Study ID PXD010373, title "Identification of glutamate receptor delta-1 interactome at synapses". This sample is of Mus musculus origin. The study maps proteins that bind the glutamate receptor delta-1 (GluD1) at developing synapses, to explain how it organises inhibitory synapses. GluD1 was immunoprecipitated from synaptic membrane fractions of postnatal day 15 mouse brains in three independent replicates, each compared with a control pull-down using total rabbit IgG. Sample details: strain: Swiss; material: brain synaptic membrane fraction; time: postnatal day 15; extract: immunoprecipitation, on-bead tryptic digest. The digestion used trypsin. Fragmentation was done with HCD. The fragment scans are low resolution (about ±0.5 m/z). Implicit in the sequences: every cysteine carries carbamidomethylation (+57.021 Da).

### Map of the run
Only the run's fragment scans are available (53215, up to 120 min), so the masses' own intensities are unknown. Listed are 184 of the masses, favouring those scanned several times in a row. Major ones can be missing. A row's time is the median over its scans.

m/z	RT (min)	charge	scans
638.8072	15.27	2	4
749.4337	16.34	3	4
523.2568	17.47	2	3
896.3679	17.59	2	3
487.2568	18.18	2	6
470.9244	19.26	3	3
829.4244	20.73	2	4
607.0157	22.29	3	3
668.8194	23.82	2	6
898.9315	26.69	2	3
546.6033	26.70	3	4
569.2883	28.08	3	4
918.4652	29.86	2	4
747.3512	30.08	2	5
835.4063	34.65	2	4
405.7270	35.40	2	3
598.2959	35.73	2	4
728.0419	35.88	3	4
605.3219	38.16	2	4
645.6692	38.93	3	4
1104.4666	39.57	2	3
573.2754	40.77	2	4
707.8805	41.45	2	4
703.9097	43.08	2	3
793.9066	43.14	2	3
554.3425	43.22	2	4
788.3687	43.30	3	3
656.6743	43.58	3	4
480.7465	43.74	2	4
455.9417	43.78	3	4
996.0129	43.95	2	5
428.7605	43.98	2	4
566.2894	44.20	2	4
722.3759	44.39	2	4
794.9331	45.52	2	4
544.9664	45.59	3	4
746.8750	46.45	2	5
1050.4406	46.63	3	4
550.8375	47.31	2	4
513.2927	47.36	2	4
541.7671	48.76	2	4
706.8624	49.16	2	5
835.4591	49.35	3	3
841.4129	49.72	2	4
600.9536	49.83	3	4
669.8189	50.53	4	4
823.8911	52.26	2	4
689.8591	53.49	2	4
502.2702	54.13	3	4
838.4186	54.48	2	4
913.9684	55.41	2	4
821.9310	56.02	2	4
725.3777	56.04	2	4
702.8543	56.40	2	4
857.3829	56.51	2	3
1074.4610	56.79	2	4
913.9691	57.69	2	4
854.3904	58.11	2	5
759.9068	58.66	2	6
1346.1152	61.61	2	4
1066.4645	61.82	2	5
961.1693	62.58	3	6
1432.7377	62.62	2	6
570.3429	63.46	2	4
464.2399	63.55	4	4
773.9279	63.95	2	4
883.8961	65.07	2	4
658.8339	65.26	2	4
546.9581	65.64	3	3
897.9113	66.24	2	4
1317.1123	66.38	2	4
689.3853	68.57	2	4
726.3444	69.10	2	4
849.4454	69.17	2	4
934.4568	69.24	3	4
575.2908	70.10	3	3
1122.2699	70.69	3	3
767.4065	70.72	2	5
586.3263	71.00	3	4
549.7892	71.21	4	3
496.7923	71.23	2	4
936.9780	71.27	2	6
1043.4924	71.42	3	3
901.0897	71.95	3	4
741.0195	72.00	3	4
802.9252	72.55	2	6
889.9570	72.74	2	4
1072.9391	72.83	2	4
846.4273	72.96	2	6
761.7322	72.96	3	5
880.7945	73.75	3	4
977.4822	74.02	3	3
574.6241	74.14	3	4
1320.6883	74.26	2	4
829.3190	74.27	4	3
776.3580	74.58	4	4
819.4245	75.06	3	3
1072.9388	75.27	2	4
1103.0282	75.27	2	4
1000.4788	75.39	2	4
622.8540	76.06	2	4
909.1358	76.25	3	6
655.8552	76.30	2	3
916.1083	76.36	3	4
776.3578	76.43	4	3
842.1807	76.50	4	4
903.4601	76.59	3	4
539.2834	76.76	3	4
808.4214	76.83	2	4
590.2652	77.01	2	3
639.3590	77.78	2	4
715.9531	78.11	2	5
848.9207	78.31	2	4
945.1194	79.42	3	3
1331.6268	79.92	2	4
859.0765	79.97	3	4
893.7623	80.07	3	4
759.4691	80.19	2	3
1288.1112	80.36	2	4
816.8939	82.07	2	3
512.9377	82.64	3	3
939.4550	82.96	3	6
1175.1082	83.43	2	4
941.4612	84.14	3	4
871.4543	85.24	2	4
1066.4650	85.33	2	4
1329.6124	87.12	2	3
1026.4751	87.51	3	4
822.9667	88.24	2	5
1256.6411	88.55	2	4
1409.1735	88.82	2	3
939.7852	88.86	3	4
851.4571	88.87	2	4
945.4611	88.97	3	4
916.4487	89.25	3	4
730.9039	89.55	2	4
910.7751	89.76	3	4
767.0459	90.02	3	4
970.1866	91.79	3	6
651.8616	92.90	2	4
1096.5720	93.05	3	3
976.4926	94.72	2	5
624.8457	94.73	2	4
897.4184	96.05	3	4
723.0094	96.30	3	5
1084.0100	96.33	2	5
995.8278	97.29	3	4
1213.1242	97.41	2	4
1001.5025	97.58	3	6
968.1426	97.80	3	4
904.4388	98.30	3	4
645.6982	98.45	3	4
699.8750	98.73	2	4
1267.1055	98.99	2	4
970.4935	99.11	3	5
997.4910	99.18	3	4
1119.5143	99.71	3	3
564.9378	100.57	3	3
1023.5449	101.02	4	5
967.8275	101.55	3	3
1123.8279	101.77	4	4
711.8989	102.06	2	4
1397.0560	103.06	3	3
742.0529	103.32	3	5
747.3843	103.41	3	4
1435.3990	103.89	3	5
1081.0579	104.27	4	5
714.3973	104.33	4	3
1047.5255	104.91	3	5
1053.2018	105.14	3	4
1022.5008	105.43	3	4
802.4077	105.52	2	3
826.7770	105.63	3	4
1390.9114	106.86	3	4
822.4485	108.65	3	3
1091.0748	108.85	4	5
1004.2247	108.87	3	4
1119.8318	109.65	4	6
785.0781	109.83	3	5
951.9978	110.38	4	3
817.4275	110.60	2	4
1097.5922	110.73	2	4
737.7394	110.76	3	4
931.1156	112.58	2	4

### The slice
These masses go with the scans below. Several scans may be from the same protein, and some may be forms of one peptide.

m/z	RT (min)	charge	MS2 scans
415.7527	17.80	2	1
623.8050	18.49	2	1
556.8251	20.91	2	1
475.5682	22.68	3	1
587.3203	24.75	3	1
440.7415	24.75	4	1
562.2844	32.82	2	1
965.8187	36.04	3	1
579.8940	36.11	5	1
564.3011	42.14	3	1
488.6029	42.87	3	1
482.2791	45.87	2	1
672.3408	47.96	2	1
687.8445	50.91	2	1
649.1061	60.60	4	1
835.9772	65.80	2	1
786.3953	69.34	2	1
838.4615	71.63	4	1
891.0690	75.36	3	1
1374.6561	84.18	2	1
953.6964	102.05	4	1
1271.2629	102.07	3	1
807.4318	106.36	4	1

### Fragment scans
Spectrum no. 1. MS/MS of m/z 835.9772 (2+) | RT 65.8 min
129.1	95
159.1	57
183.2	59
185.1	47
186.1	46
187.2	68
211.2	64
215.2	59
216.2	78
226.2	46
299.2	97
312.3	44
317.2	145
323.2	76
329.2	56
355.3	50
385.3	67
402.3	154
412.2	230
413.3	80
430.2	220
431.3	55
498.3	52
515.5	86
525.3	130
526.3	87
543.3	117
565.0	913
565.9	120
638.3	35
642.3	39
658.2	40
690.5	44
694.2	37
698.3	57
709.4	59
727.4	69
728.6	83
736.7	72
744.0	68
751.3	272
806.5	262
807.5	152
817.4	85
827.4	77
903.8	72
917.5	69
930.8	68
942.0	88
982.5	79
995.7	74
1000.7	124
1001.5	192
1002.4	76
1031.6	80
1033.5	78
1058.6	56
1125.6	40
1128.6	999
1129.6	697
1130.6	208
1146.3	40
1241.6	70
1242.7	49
Annotation:
402.3	y4+
515.5	y5+
806.5	y8+
1128.6	y11+
565.0	y11++
728.6	y14++
216.2	b2+
317.2	b3+
430.2	b4+
543.3	b5+
129.1	y1-H2O+
385.3	y4-NH3+
498.3	y5-NH3+
917.5	y9-NH3+
299.2	b3-H2O+
412.2	b4-H2O+
525.3	b5-H2O+
431.3	b4+ isotope
807.5	y8+ isotope
1129.6	y11+ isotope
Best match: TNTLLPPQPPPIPSAK
Estimated confidence: secure, 99%
From: Bridge-like lipid transfer protein family member 1 (Bltp1, A2AAE1)

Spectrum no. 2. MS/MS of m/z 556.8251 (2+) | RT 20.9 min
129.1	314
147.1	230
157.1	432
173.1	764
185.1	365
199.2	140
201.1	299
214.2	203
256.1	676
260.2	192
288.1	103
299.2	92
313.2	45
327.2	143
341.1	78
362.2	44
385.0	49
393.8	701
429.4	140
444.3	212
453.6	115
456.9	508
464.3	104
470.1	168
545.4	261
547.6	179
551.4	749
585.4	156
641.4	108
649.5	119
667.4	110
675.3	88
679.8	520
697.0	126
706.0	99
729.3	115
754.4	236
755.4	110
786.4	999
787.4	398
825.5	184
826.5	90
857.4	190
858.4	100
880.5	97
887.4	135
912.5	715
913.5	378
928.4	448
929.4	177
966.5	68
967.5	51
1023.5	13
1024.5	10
Annotation:
147.1	y1+
667.4	y6+
754.4	y7+
825.5	y8+
912.5	y9+
456.9	y9++
201.1	b2+
288.1	b3+
966.5	b10+
129.1	y1-H2O+
341.1	b4-H2O+
641.4	b7-H2O+
173.1	a2+
260.2	y2+ or a3+
755.4	y7+ isotope
826.5	y8+ isotope
913.5	y9+ isotope
967.5	b10+ isotope
Best match: SISASGRPPLK
Estimated confidence: secure, 99%
From: Bridge-like lipid transfer protein family member 1 (Bltp1, A2AAE1)

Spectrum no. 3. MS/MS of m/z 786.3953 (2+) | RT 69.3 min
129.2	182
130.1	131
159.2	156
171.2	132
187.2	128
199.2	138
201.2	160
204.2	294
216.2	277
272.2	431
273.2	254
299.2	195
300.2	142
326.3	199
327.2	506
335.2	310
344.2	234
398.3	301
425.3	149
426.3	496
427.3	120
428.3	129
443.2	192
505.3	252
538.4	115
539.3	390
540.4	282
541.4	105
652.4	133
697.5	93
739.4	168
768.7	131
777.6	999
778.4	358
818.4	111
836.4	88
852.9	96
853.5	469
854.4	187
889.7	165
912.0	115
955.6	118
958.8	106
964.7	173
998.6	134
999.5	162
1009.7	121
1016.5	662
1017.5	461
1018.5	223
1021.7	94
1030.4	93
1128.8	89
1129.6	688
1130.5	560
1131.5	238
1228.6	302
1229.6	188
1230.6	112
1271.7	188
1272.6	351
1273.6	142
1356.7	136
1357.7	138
Annotation:
204.2	y2+
335.2	y3+
505.3	y5+
652.4	y6+
739.4	y7+
853.5	y8+
1016.5	y9+
1129.6	y10+
1228.6	y11+
1356.7	y13+
216.2	b2+
344.2	b4+
443.2	b5+
129.2	y1-H2O+
187.2	y2-NH3+
836.4	y8-NH3+
999.5	y9-NH3+
199.2	b2-NH3+
326.3	b4-H2O+
327.2	b4-NH3+
425.3	b5-H2O+
426.3	b5-NH3+
538.4	b6-H2O+
539.3	b6-NH3+
777.6	parent-H2O++
854.4	y8+ isotope
1017.5	y9+ isotope
1130.5	y10+ isotope
1229.6	y11+ isotope
1357.7	y13+ isotope
Best match: QSGAVLYNSFGIMGK
Estimated confidence: secure, 99%
From: Bridge-like lipid transfer protein family member 1 (Bltp1, A2AAE1)

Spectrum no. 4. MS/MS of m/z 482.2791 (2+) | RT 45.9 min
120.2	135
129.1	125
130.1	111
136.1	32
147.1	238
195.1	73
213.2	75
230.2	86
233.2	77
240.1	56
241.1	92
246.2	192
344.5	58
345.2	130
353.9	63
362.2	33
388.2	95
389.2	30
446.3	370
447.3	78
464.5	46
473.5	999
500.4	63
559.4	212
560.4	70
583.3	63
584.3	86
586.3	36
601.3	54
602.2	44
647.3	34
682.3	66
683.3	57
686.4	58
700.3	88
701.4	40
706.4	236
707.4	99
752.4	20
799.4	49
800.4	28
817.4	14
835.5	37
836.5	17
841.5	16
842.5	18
Annotation:
147.1	y1+
246.2	y2+
345.2	y3+
446.3	y4+
559.4	y5+
706.4	y6+
353.9	y6++
835.5	y7+
129.1	y1-H2O+
240.1	b2-H2O+
241.1	b2-NH3+
388.2	b3-NH3+
500.4	b4-H2O+
601.3	b5-H2O+
700.3	b6-H2O+
799.4	b7-H2O+
230.2	a2+
473.5	parent-H2O++
120.2	F immonium
389.2	b3-NH3+ isotope
447.3	y4+ isotope
560.4	y5+ isotope
707.4	y6+ isotope
836.5	y7+ isotope
Best match: QEFLTVVK
Estimated confidence: secure, 99%
From: Bridge-like lipid transfer protein family member 1 (Bltp1, A2AAE1)

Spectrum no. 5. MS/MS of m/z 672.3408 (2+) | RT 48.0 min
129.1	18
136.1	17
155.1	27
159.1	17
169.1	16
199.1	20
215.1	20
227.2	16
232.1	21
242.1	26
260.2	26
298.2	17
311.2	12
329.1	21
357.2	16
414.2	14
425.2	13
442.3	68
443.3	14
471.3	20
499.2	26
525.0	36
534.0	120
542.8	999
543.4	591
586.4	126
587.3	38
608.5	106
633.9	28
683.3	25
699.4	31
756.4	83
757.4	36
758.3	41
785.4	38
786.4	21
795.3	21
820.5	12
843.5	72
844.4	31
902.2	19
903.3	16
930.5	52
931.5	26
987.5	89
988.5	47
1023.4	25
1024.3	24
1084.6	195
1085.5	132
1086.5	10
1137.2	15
Annotation:
442.3	y4+
586.4	y6+
699.4	y7+
756.4	y8+
843.5	y9+
930.5	y10+
987.5	y11+
1084.6	y12+
542.8	y12++
608.5	y13++
260.2	b3+
357.2	b4+
414.2	b5+
758.3	b9+
534.0	y12-H2O++
242.1	b3-H2O+
329.1	a4+
443.3	y4+ isotope
587.3	y6+ isotope
757.4	y8+ isotope
844.4	y9+ isotope
931.5	y10+ isotope
988.5	y11+ isotope
1085.5	y12+ isotope
Best match: AGMPGSSGLGSPLGR
Estimated confidence: secure, 99%
From: Bridge-like lipid transfer protein family member 1 (Bltp1, A2AAE1)

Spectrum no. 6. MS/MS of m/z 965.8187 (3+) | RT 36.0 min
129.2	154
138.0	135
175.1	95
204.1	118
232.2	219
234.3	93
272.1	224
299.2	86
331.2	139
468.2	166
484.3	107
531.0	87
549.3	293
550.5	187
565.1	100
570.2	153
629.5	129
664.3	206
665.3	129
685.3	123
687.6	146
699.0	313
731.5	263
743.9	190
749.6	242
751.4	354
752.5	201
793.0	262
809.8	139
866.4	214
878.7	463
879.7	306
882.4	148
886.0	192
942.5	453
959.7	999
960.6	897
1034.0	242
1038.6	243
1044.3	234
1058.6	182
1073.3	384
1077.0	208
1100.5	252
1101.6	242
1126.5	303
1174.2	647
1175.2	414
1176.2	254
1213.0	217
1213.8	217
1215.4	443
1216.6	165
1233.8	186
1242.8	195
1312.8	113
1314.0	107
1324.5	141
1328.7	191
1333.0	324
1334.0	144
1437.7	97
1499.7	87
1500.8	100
Annotation:
175.1	y1+
232.2	y2+
331.2	y3+
468.2	y4+
664.3	y6+
751.4	y7+
484.3	y9++
1038.6	y10+
1499.7	y15+
1044.3	y20++
1174.2	y22++
1242.8	y23++
299.2	b3+
699.0	b12++
749.6	b13++
793.0	b14++
878.7	b16++
1073.3	b20++
1333.0	b25++
1233.8	b11+ or y23-H2O++
752.5	y7+ isotope
1500.8	y15+ isotope
Best match: IKGIHPYHSLSYTSGDTATDSPVHVGR
Estimated confidence: secure, 99%
From: Bridge-like lipid transfer protein family member 1 (Bltp1, A2AAE1)

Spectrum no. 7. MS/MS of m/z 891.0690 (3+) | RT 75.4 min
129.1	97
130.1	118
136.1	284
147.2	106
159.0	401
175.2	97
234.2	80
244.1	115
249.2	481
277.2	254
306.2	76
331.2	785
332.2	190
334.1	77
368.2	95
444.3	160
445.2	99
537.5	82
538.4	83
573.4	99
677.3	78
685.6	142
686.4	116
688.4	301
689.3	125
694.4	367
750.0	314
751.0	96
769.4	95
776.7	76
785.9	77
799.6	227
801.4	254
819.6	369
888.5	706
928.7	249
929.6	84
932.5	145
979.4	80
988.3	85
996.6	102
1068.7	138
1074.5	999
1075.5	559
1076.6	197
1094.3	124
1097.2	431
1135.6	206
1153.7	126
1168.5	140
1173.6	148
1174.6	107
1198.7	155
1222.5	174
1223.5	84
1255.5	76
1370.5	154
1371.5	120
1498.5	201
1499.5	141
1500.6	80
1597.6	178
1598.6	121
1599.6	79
Annotation:
147.2	y1+
234.2	y2+
331.2	y3+
444.3	y4+
573.4	y5+
688.4	y6+
801.4	y7+
888.5	y8+
1074.5	y9+
1173.6	y10+
277.2	b2+
334.1	b5++
1168.5	b9+
1255.5	b10+
1370.5	b11+
685.6	b11++
1498.5	b12+
750.0	b12++
1597.6	b13+
799.6	b13++
129.1	y1-H2O+
130.1	y1-NH3+
249.2	a2+
136.1	Y immonium
159.0	W immonium
689.3	y6+ isotope
1075.5	y9+ isotope
1174.6	y10+ isotope
1371.5	b11+ isotope
1499.5	b12+ isotope
1598.6	b13+ isotope
Best match: YIMEEHDSYSDQVWSIDELPSK
Estimated confidence: secure, 99%
From: Bridge-like lipid transfer protein family member 1 (Bltp1, A2AAE1)

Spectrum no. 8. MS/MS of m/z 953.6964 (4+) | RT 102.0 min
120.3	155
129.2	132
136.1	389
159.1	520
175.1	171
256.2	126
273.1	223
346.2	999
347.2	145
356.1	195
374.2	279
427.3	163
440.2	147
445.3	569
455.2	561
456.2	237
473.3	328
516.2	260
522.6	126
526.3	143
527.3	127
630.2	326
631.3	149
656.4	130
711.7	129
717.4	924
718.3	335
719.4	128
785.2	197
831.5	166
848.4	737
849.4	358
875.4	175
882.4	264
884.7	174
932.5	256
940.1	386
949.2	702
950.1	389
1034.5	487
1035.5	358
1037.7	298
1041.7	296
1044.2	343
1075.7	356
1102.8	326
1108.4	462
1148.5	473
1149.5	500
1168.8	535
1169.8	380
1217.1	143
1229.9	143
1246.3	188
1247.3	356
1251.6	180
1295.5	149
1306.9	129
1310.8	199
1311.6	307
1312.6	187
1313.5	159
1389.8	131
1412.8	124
Annotation:
175.1	y1+
346.2	y3+
445.3	y4+
630.2	y6+
717.4	y7+
848.4	y8+
1034.5	y9+
1148.5	y10+
1311.6	y11+
656.4	y11++
273.1	b3+
374.2	b4+
473.3	b5+
884.7	b17++
1389.8	b26++
427.3	y4-H2O+
256.2	b3-NH3+
356.1	b4-H2O+
455.2	b5-H2O+
526.3	b6-H2O+
875.4	b17-H2O++
940.1	b18-H2O++
1075.7	b21-H2O++
1168.8	b23-H2O++
516.2	y5+ or a6+
136.1	Y immonium
631.3	y6+ isotope
718.3	y7+ isotope
849.4	y8+ isotope
1035.5	y9+ isotope
1312.6	y11+ isotope
Best match: TGNTVATDMLSEHPLLSEPSSVSFYNWMSNAVGNR
Estimated confidence: probable, 90%
From: Bridge-like lipid transfer protein family member 1 (Bltp1, A2AAE1)

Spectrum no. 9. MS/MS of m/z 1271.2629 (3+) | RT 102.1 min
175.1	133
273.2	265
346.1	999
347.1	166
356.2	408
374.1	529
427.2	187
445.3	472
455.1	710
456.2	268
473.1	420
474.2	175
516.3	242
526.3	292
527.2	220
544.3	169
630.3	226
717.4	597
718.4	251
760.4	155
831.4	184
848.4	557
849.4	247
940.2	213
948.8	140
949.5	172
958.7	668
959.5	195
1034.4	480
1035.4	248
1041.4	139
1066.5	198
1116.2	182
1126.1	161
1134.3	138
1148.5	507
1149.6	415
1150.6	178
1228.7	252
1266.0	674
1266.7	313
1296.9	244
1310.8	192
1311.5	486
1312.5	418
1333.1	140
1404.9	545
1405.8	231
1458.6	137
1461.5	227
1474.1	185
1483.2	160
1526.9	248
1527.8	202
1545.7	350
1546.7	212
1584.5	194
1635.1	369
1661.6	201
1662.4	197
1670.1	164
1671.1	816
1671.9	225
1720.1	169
Same neutral mass as scan 8, at another charge and at about the same time. The peaks in common include that scan's y3+, y4+, y6+, y7+, y8+, y9+, y10+ and y11+.
Annotation:
175.1	y1+
346.1	y3+
445.3	y4+
516.3	y5+
630.3	y6+
717.4	y7+
848.4	y8+
1034.4	y9+
1148.5	y10+
1311.5	y11+
1458.6	y12+
1545.7	y13+
958.7	y17++
1066.5	y19++
1296.9	y23++
1404.9	y25++
1461.5	y26++
1526.9	y27++
1584.5	y28++
1635.1	y29++
1670.1	y30++
1720.1	y31++
273.2	b3+
374.1	b4+
473.1	b5+
544.3	b6+
760.4	b8+
948.8	b18++
1041.4	b20++
1134.3	b22++
1333.1	b25++
427.2	y4-H2O+
831.4	y8-NH3+
356.2	b4-H2O+
455.1	b5-H2O+
526.3	b6-H2O+
940.2	b18-H2O++
1474.1	b27-NH3++ or b27-H2O++
474.2	b5+ isotope
718.4	y7+ isotope
849.4	y8+ isotope
1035.4	y9+ isotope
1149.6	y10+ isotope
1312.5	y11+ isotope
1546.7	y13+ isotope
Best match: TGNTVATDMLSEHPLLSEPSSVSFYNWMSNAVGNR
Estimated confidence: secure, 99%
From: Bridge-like lipid transfer protein family member 1 (Bltp1, A2AAE1)

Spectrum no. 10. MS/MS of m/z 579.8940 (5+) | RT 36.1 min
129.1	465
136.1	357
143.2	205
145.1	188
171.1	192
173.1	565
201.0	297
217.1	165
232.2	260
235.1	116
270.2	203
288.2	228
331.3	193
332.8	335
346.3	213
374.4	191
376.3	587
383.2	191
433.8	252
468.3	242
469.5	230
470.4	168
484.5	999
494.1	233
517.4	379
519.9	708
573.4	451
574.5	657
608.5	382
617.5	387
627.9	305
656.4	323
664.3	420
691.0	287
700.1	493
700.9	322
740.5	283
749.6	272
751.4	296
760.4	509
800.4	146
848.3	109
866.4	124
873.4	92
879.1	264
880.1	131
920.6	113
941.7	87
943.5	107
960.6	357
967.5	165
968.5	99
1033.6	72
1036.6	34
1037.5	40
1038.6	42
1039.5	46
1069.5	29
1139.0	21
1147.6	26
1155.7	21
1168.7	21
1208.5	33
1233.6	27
The same neutral mass as scan 6, in a different charge state and at about the same time. Recurring here: scan 6's b16++, y2+, y3+, y4+, y6+, y7+, y9++ and y10+.
Annotation:
232.2	y2+
331.3	y3+
468.3	y4+
664.3	y6+
332.8	y6++
751.4	y7+
376.3	y7++
866.4	y8+
433.8	y8++
967.5	y9+
484.5	y9++
1038.6	y10+
519.9	y10++
627.9	y12++
656.4	y13++
700.1	y14++
1033.6	b9+
517.4	b9++
617.5	b11++
749.6	b13++
879.1	b16++
740.5	b13-H2O++
920.6	b17-H2O++
136.1	Y immonium
968.5	y9+ isotope
Best match: IKGIHPYHSLSYTSGDTATDSPVHVGR
Estimated confidence: secure, 98%
From: Bridge-like lipid transfer protein family member 1 (Bltp1, A2AAE1)

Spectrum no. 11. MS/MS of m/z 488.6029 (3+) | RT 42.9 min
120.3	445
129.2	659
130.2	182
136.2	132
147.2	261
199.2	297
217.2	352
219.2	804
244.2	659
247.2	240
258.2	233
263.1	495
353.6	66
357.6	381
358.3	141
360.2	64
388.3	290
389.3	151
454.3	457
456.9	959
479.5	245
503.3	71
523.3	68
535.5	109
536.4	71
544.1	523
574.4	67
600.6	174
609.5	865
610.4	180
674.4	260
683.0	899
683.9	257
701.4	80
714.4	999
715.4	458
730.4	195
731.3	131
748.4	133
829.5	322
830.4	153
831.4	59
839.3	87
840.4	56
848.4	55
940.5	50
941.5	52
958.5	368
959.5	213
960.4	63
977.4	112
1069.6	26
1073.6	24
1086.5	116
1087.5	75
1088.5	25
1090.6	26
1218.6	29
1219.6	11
Annotation:
147.2	y1+
388.3	y3+
244.2	y4++
730.4	y6+
829.5	y7+
958.5	y8+
1086.5	y9+
544.1	y9++
609.5	y10++
683.0	y11++
247.2	b2+
848.4	b7+
977.4	b8+
129.2	y1-H2O+
258.2	y2-NH3+
940.5	y8-H2O+
941.5	y8-NH3+
1069.6	y9-NH3+
600.6	y10-H2O++
360.2	b3-H2O+
219.2	a2+
120.3	F immonium
830.4	y7+ isotope
959.5	y8+ isotope
1087.5	y9+ isotope
Best match: VFMKEVNEVIQK
Estimated confidence: secure, 99%
From: Bridge-like lipid transfer protein family member 1 (Bltp1, A2AAE1)

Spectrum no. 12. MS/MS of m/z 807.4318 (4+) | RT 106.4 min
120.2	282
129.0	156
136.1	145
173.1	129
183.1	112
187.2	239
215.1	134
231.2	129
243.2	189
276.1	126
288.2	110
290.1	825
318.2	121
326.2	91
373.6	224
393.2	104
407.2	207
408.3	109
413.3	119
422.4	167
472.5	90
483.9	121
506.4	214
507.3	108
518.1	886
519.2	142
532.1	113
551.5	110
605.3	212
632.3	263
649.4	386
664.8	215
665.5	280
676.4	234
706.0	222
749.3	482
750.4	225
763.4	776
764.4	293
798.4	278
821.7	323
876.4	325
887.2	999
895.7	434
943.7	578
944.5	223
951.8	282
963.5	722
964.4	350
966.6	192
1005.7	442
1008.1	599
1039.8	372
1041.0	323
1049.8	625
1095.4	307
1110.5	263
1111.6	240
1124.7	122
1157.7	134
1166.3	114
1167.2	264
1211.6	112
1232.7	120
Annotation:
276.1	y2+
407.2	y3+
605.3	y5+
676.4	y6+
763.4	y7+
876.4	y8+
963.5	y9+
1110.5	y10+
1211.6	y11+
665.5	y18+++
649.4	b6+
422.4	b8++
821.7	b15++
887.2	b16++
943.7	b17++
1008.1	b18++
632.3	b6-NH3+
1049.8	b19-H2O++
120.2	F immonium
764.4	y7+ isotope
964.4	y9+ isotope
Best match: QGHVNLPPLEFKPALMLETFSISAVVMEK via the M+1 peak
Estimated confidence: secure, 99%
From: Bridge-like lipid transfer protein family member 1 (Bltp1, A2AAE1)

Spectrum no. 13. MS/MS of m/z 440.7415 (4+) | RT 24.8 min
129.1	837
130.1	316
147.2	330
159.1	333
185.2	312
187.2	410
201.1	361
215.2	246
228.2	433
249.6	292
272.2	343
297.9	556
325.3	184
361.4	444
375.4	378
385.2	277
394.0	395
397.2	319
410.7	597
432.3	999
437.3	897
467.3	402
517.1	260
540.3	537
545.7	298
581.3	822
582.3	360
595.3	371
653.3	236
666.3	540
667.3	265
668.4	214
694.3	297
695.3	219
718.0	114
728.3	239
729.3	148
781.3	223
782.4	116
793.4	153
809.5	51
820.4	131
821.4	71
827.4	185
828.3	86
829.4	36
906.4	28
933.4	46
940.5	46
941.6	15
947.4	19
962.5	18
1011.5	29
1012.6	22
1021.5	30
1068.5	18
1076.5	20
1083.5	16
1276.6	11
Annotation:
147.2	y1+
385.2	y3+
249.6	y4++
728.3	y6+
827.4	y7+
940.5	y8+
1011.5	y9+
394.0	y11+++
187.2	b2+
581.3	b5+
375.4	b7++
820.4	b8+
410.7	b8++
933.4	b9+
467.3	b9++
517.1	b10++
129.1	y1-H2O+
809.5	y7-H2O+
159.1	a2+
582.3	b5+ isotope
729.3	y6+ isotope
821.4	b8+ isotope
828.3	y7+ isotope
941.6	y8+ isotope
1012.6	y9+ isotope
Best match: VSTRHPAAIVDDLHTK
Estimated confidence: secure, 99%
From: Bridge-like lipid transfer protein family member 1 (Bltp1, A2AAE1)

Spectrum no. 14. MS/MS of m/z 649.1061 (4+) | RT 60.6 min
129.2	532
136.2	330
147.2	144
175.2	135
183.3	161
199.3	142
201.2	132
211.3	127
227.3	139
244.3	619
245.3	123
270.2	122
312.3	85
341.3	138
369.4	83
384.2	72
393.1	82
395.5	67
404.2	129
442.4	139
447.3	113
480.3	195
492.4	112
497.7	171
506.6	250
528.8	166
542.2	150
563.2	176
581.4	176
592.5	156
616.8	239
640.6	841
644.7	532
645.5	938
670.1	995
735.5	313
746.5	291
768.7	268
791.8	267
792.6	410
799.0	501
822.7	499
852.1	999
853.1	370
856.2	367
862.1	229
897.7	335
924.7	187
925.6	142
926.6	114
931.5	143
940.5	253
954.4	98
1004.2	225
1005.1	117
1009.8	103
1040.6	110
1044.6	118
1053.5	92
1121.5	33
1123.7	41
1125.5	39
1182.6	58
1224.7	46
Annotation:
175.2	y1+
735.5	y12++
791.8	y13++
856.2	y14++
924.7	y15++
616.8	y15+++
1009.8	y17++
799.0	y21+++
822.7	y22+++
746.5	b8+
442.4	b9++
506.6	b10++
563.2	b11++
670.1	b13++
542.2	b15+++
954.4	b17++
341.3	b4-NH3+
644.7	parent-H2O++++
Best match: KATGFAAVHQLLTERWPTTPVNR
Estimated confidence: secure, 99%
From: Bridge-like lipid transfer protein family member 1 (Bltp1, A2AAE1)

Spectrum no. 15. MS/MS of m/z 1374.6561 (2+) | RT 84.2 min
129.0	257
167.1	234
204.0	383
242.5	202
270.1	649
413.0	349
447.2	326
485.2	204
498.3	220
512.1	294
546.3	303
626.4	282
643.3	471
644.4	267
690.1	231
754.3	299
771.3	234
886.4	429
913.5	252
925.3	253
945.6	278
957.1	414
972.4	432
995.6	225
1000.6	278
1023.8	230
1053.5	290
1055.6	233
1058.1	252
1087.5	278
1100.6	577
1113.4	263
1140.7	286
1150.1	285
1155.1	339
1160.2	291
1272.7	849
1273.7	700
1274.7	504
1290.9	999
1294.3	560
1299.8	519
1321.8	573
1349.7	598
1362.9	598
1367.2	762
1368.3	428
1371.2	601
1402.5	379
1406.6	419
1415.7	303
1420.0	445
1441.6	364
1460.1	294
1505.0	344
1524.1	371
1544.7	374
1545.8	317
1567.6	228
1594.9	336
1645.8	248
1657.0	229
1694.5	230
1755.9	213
Annotation:
447.2	y4+
546.3	y5+
643.3	y6+
771.3	y7+
886.4	y8+
1100.6	y10+
1415.7	y12+
1544.7	y13+
1645.8	y14+
129.0	y1-H2O+
626.4	y6-NH3+
754.3	y7-NH3+
512.1	b5-H2O+
972.4	b9-H2O+
1545.8	y13+ isotope
Best match: IVDTTDDETLTEEWTLDQPVAQTK
Estimated confidence: probable, 90%
From: Bridge-like lipid transfer protein family member 1 (Bltp1, A2AAE1)

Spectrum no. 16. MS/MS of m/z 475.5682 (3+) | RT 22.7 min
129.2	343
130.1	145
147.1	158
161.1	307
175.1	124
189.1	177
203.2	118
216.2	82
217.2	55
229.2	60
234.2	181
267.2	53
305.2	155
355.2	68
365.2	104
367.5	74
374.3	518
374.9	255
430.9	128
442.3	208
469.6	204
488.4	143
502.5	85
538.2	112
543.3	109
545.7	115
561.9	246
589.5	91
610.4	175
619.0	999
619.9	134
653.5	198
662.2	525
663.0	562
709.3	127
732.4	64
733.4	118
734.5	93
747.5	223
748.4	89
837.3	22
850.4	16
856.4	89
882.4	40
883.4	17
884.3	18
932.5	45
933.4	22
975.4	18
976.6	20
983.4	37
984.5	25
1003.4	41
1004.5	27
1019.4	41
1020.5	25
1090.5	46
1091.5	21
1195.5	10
Annotation:
147.1	y1+
234.2	y2+
305.2	y3+
442.3	y4+
430.9	y7++
975.4	y8+
488.4	y8++
561.9	y9++
619.0	y10++
662.2	y11++
189.1	b2+
884.3	b7+
983.4	b8+
374.3	b9+++
129.2	y1-H2O+
216.2	y2-H2O+
653.5	y11-H2O++
161.1	a2+
469.6	parent-H2O+++
984.5	b8+ isotope
Best match: TSNFDRYVHASK
Estimated confidence: secure, 99%
From: Bridge-like lipid transfer protein family member 1 (Bltp1, A2AAE1)

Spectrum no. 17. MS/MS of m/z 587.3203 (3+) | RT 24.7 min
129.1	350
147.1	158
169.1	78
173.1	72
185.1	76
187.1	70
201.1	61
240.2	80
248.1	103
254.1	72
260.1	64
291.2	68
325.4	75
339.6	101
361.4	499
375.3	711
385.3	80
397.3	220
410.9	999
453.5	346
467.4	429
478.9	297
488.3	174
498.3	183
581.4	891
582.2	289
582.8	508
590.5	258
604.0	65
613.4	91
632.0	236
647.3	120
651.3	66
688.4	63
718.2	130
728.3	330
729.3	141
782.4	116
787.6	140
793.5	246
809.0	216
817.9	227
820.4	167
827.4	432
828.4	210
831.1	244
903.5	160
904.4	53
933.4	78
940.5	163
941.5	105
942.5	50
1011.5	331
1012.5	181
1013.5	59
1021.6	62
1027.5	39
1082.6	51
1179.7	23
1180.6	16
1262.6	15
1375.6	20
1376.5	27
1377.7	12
The same neutral mass as scan 13, at another charge and at about the same time. Shared peaks include that scan's b9+, b9++, y1+, y3+, y6+, y7+, y8+ and y9+.
Annotation:
147.1	y1+
248.1	y2+
385.3	y3+
498.3	y4+
613.4	y5+
728.3	y6+
827.4	y7+
940.5	y8+
1011.5	y9+
1082.6	y10+
361.4	y10+++
1179.7	y11+
590.5	y11++
787.6	y14++
831.1	y15++
187.1	b2+
291.2	b5++
375.3	b7++
820.4	b8+
410.9	b8++
933.4	b9+
467.4	b9++
1262.6	b12+
632.0	b12++
1375.6	b13+
688.4	b13++
129.1	y1-H2O+
169.1	b2-H2O+
260.1	a3+
729.3	y6+ isotope
828.4	y7+ isotope
941.5	y8+ isotope
1012.5	y9+ isotope
1180.6	y11+ isotope
Best match: VSTRHPAAIVDDLHTK
Estimated confidence: secure, 99%
From: Bridge-like lipid transfer protein family member 1 (Bltp1, A2AAE1)

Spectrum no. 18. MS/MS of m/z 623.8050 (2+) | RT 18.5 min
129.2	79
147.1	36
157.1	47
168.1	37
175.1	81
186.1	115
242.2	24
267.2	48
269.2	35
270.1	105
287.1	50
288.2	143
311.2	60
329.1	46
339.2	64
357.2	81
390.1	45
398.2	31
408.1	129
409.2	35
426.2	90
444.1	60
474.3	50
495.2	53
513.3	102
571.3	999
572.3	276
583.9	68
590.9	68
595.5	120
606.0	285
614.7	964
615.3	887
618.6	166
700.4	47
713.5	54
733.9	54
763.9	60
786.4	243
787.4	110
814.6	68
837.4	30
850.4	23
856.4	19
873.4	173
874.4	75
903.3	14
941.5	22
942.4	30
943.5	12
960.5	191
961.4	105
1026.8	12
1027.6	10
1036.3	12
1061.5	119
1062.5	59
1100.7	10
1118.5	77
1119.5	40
Annotation:
175.1	y1+
288.2	y2+
474.3	y4+
571.3	y5+
786.4	y7+
873.4	y8+
960.5	y9+
1061.5	y10+
1118.5	y11+
186.1	b2+
287.1	b3+
157.1	y1-H2O+
856.4	y8-NH3+
168.1	b2-H2O+
269.2	b3-H2O+
270.1	b3-NH3+
357.2	b4-NH3+
444.1	b5-NH3+
941.5	b10-H2O+
614.7	parent-H2O++
572.3	y5+ isotope
787.4	y7+ isotope
874.4	y8+ isotope
961.4	y9+ isotope
1062.5	y10+ isotope
1119.5	y11+ isotope
Best match: QGTSSSQPGELR
Estimated confidence: secure, 99%
From: Bridge-like lipid transfer protein family member 1 (Bltp1, A2AAE1)

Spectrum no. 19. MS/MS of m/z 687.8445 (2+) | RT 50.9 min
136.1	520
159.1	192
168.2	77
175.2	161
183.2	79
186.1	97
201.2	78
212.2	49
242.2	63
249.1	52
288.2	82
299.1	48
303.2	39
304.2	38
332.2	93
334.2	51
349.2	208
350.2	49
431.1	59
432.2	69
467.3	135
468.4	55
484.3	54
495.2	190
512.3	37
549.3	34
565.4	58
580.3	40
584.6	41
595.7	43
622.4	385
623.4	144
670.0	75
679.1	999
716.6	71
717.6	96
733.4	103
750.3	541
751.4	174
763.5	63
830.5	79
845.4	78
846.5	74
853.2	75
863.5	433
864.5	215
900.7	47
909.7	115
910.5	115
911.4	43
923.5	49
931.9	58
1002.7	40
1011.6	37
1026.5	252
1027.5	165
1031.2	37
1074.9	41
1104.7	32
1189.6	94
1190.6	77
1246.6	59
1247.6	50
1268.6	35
Annotation:
175.2	y1+
288.2	y2+
565.4	y4+
622.4	y5+
750.3	y6+
863.5	y7+
432.2	y7++
1026.5	y8+
1189.6	y9+
1246.6	y10+
186.1	b2+
349.2	b3+
512.3	b4+
733.4	y6-NH3+
168.2	b2-H2O+
332.2	b3-NH3+
495.2	b4-NH3+
484.3	a4+
679.1	parent-H2O++
136.1	Y immonium
350.2	b3+ isotope
623.4	y5+ isotope
751.4	y6+ isotope
864.5	y7+ isotope
1027.5	y8+ isotope
1190.6	y9+ isotope
1247.6	y10+ isotope
Best match: QGYYLQGNYLR
Estimated confidence: secure, 99%
From: Bridge-like lipid transfer protein family member 1 (Bltp1, A2AAE1)

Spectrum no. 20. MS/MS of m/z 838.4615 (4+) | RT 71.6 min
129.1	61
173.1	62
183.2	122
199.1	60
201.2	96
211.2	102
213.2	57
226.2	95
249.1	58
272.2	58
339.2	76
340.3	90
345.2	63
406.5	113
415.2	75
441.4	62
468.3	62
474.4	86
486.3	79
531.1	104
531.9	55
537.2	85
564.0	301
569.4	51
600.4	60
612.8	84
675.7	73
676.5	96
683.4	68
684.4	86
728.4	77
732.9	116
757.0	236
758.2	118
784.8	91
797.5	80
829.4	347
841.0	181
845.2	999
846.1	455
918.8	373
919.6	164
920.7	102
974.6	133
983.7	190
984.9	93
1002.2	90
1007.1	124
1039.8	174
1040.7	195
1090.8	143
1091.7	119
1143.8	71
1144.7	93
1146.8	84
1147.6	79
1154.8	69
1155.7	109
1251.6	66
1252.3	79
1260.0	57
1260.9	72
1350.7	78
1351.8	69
Annotation:
569.4	y5+
1350.7	y12+
845.2	y15++
564.0	y15+++
918.8	y16++
612.8	y16+++
1090.8	y19++
199.1	b2+
486.3	b5+
600.4	b6+
728.4	b7+
829.4	b8+
757.0	b14++
129.1	y1-H2O+
468.3	b5-H2O+
272.2	a3+
1351.8	y12+ isotope
Best match: TPTSVNQTPIETNEFPQLPEGLEKKPIVLK via the M+3 peak
Estimated confidence: probable, 85%
Lower-ranked matches: anything else - outside chance, 15%
From: Bridge-like lipid transfer protein family member 1 (Bltp1, A2AAE1)

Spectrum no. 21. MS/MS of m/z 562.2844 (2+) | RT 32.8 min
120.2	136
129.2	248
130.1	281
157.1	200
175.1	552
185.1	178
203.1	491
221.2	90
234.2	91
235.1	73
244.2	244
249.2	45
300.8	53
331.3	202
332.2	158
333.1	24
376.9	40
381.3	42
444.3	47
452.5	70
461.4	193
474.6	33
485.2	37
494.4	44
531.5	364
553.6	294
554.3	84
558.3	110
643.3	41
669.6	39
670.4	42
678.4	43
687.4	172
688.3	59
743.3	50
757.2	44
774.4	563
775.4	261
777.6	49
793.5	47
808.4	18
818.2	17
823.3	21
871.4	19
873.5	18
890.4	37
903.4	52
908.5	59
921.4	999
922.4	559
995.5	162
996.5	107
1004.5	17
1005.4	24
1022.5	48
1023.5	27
Annotation:
244.2	y2+
331.3	y3+
444.3	y4+
558.3	y5+
687.4	y6+
774.4	y7+
921.4	y8+
461.4	y8++
1022.5	y9+
203.1	b2+
793.5	b7+
129.2	y1-H2O+
130.1	y1-NH3+
670.4	y6-NH3+
903.4	y8-H2O+
1004.5	y9-H2O+
1005.4	y9-NH3+
185.1	b2-H2O+
175.1	a2+
120.2	F immonium
688.3	y6+ isotope
922.4	y8+ isotope
1023.5	y9+ isotope
Best match: TTFSENLSPK
Estimated confidence: secure, 99%
From: Bridge-like lipid transfer protein family member 1 (Bltp1, A2AAE1)

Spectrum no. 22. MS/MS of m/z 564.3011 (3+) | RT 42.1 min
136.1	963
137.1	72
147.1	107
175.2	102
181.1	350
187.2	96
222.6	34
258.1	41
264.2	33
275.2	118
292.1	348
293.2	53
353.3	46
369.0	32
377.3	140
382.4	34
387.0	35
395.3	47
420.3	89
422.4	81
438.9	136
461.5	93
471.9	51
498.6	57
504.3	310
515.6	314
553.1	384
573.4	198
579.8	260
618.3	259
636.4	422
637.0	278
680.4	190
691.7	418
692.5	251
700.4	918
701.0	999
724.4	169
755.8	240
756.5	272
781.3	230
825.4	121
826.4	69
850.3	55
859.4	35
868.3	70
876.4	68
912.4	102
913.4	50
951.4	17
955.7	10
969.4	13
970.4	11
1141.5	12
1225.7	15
Annotation:
175.2	y1+
222.6	y3++
422.4	y7++
471.9	y8++
515.6	y9++
579.8	y10++
636.4	y11++
700.4	y12++
292.1	b2+
420.3	b3+
825.4	y7-H2O+
461.5	y12-H2O+++
275.2	b2-NH3+
264.2	a2+
755.8	y13-H2O++ or y13-NH3++
136.1	Y immonium
Best match: YQQLESVAVNDIRR
Estimated confidence: secure, 99%
From: Bridge-like lipid transfer protein family member 1 (Bltp1, A2AAE1)

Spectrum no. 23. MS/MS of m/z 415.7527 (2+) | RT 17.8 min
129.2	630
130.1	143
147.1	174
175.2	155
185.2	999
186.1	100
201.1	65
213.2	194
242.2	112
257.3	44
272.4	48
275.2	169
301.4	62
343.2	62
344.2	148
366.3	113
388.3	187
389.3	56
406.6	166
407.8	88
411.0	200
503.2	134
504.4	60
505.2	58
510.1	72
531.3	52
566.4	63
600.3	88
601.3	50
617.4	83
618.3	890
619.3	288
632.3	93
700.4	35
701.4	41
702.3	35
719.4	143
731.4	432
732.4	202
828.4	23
Annotation:
147.1	y1+
275.2	y2+
388.3	y3+
503.2	y4+
618.3	y5+
731.4	y6+
366.3	y6++
213.2	b2+
129.2	y1-H2O+
257.3	y2-H2O+
600.3	y5-H2O+
185.2	a2+
406.6	parent-H2O++
389.3	y3+ isotope
504.4	y4+ isotope
619.3	y5+ isotope
732.4	y6+ isotope
Best match: VIDDLKK
Estimated confidence: secure, 98%
From: Bridge-like lipid transfer protein family member 1 (Bltp1, A2AAE1) (or a close relative)

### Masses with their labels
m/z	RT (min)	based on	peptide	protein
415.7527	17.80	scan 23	VIDDLKK	Bltp1 (or a close relative)
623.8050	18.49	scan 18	QGTSSSQPGELR	Bltp1
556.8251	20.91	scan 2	SISASGRPPLK	Bltp1
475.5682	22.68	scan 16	TSNFDRYVHASK	Bltp1
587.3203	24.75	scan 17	VSTRHPAAIVDDLHTK	Bltp1
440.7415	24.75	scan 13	VSTRHPAAIVDDLHTK	Bltp1
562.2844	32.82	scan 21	TTFSENLSPK	Bltp1
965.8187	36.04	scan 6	IKGIHPYHSLSYTSGDTATDSPVHVGR	Bltp1
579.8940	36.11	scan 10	IKGIHPYHSLSYTSGDTATDSPVHVGR	Bltp1
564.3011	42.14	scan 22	YQQLESVAVNDIRR	Bltp1
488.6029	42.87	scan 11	VFMKEVNEVIQK	Bltp1
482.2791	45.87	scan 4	QEFLTVVK	Bltp1
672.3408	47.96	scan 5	AGMPGSSGLGSPLGR	Bltp1
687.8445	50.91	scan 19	QGYYLQGNYLR	Bltp1
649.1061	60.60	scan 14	KATGFAAVHQLLTERWPTTPVNR	Bltp1
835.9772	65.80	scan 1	TNTLLPPQPPPIPSAK	Bltp1
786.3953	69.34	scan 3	QSGAVLYNSFGIMGK	Bltp1
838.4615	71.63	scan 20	TPTSVNQTPIETNEFPQLPEGLEKKPIVLK via the M+3 peak	Bltp1
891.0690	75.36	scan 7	YIMEEHDSYSDQVWSIDELPSK	Bltp1
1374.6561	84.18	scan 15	IVDTTDDETLTEEWTLDQPVAQTK	Bltp1
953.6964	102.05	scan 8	TGNTVATDMLSEHPLLSEPSSVSFYNWMSNAVGNR	Bltp1
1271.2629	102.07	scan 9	TGNTVATDMLSEHPLLSEPSSVSFYNWMSNAVGNR	Bltp1
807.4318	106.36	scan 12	QGHVNLPPLEFKPALMLETFSISAVVMEK via the M+1 peak	Bltp1

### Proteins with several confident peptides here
- Scans 1, 2, 3, 4, 5, 6, 7, 8, 9, 10, 11, 12, 13, 14, 15, 16, 17, 18, 19, 20, 21, 22 and 23: 20 peptides of Bridge-like lipid transfer protein family member 1 (Bltp1, A2AAE1). These scans cover residues 1591-1614, 1648-1663, 1674-1683, 1786-1797, 1907-1921, 2253-2279, 2327-2361, 2499-2527, 2861-2868, 2950-2979, 3058-3090, 3116-3127, 3521-3532, 3552-3558, 3573-3586, 3619-3629, 3756-3778, 3936-3951 and 4114-4128 of its 5005 residues. 1 of the peptides could also come from a close relative.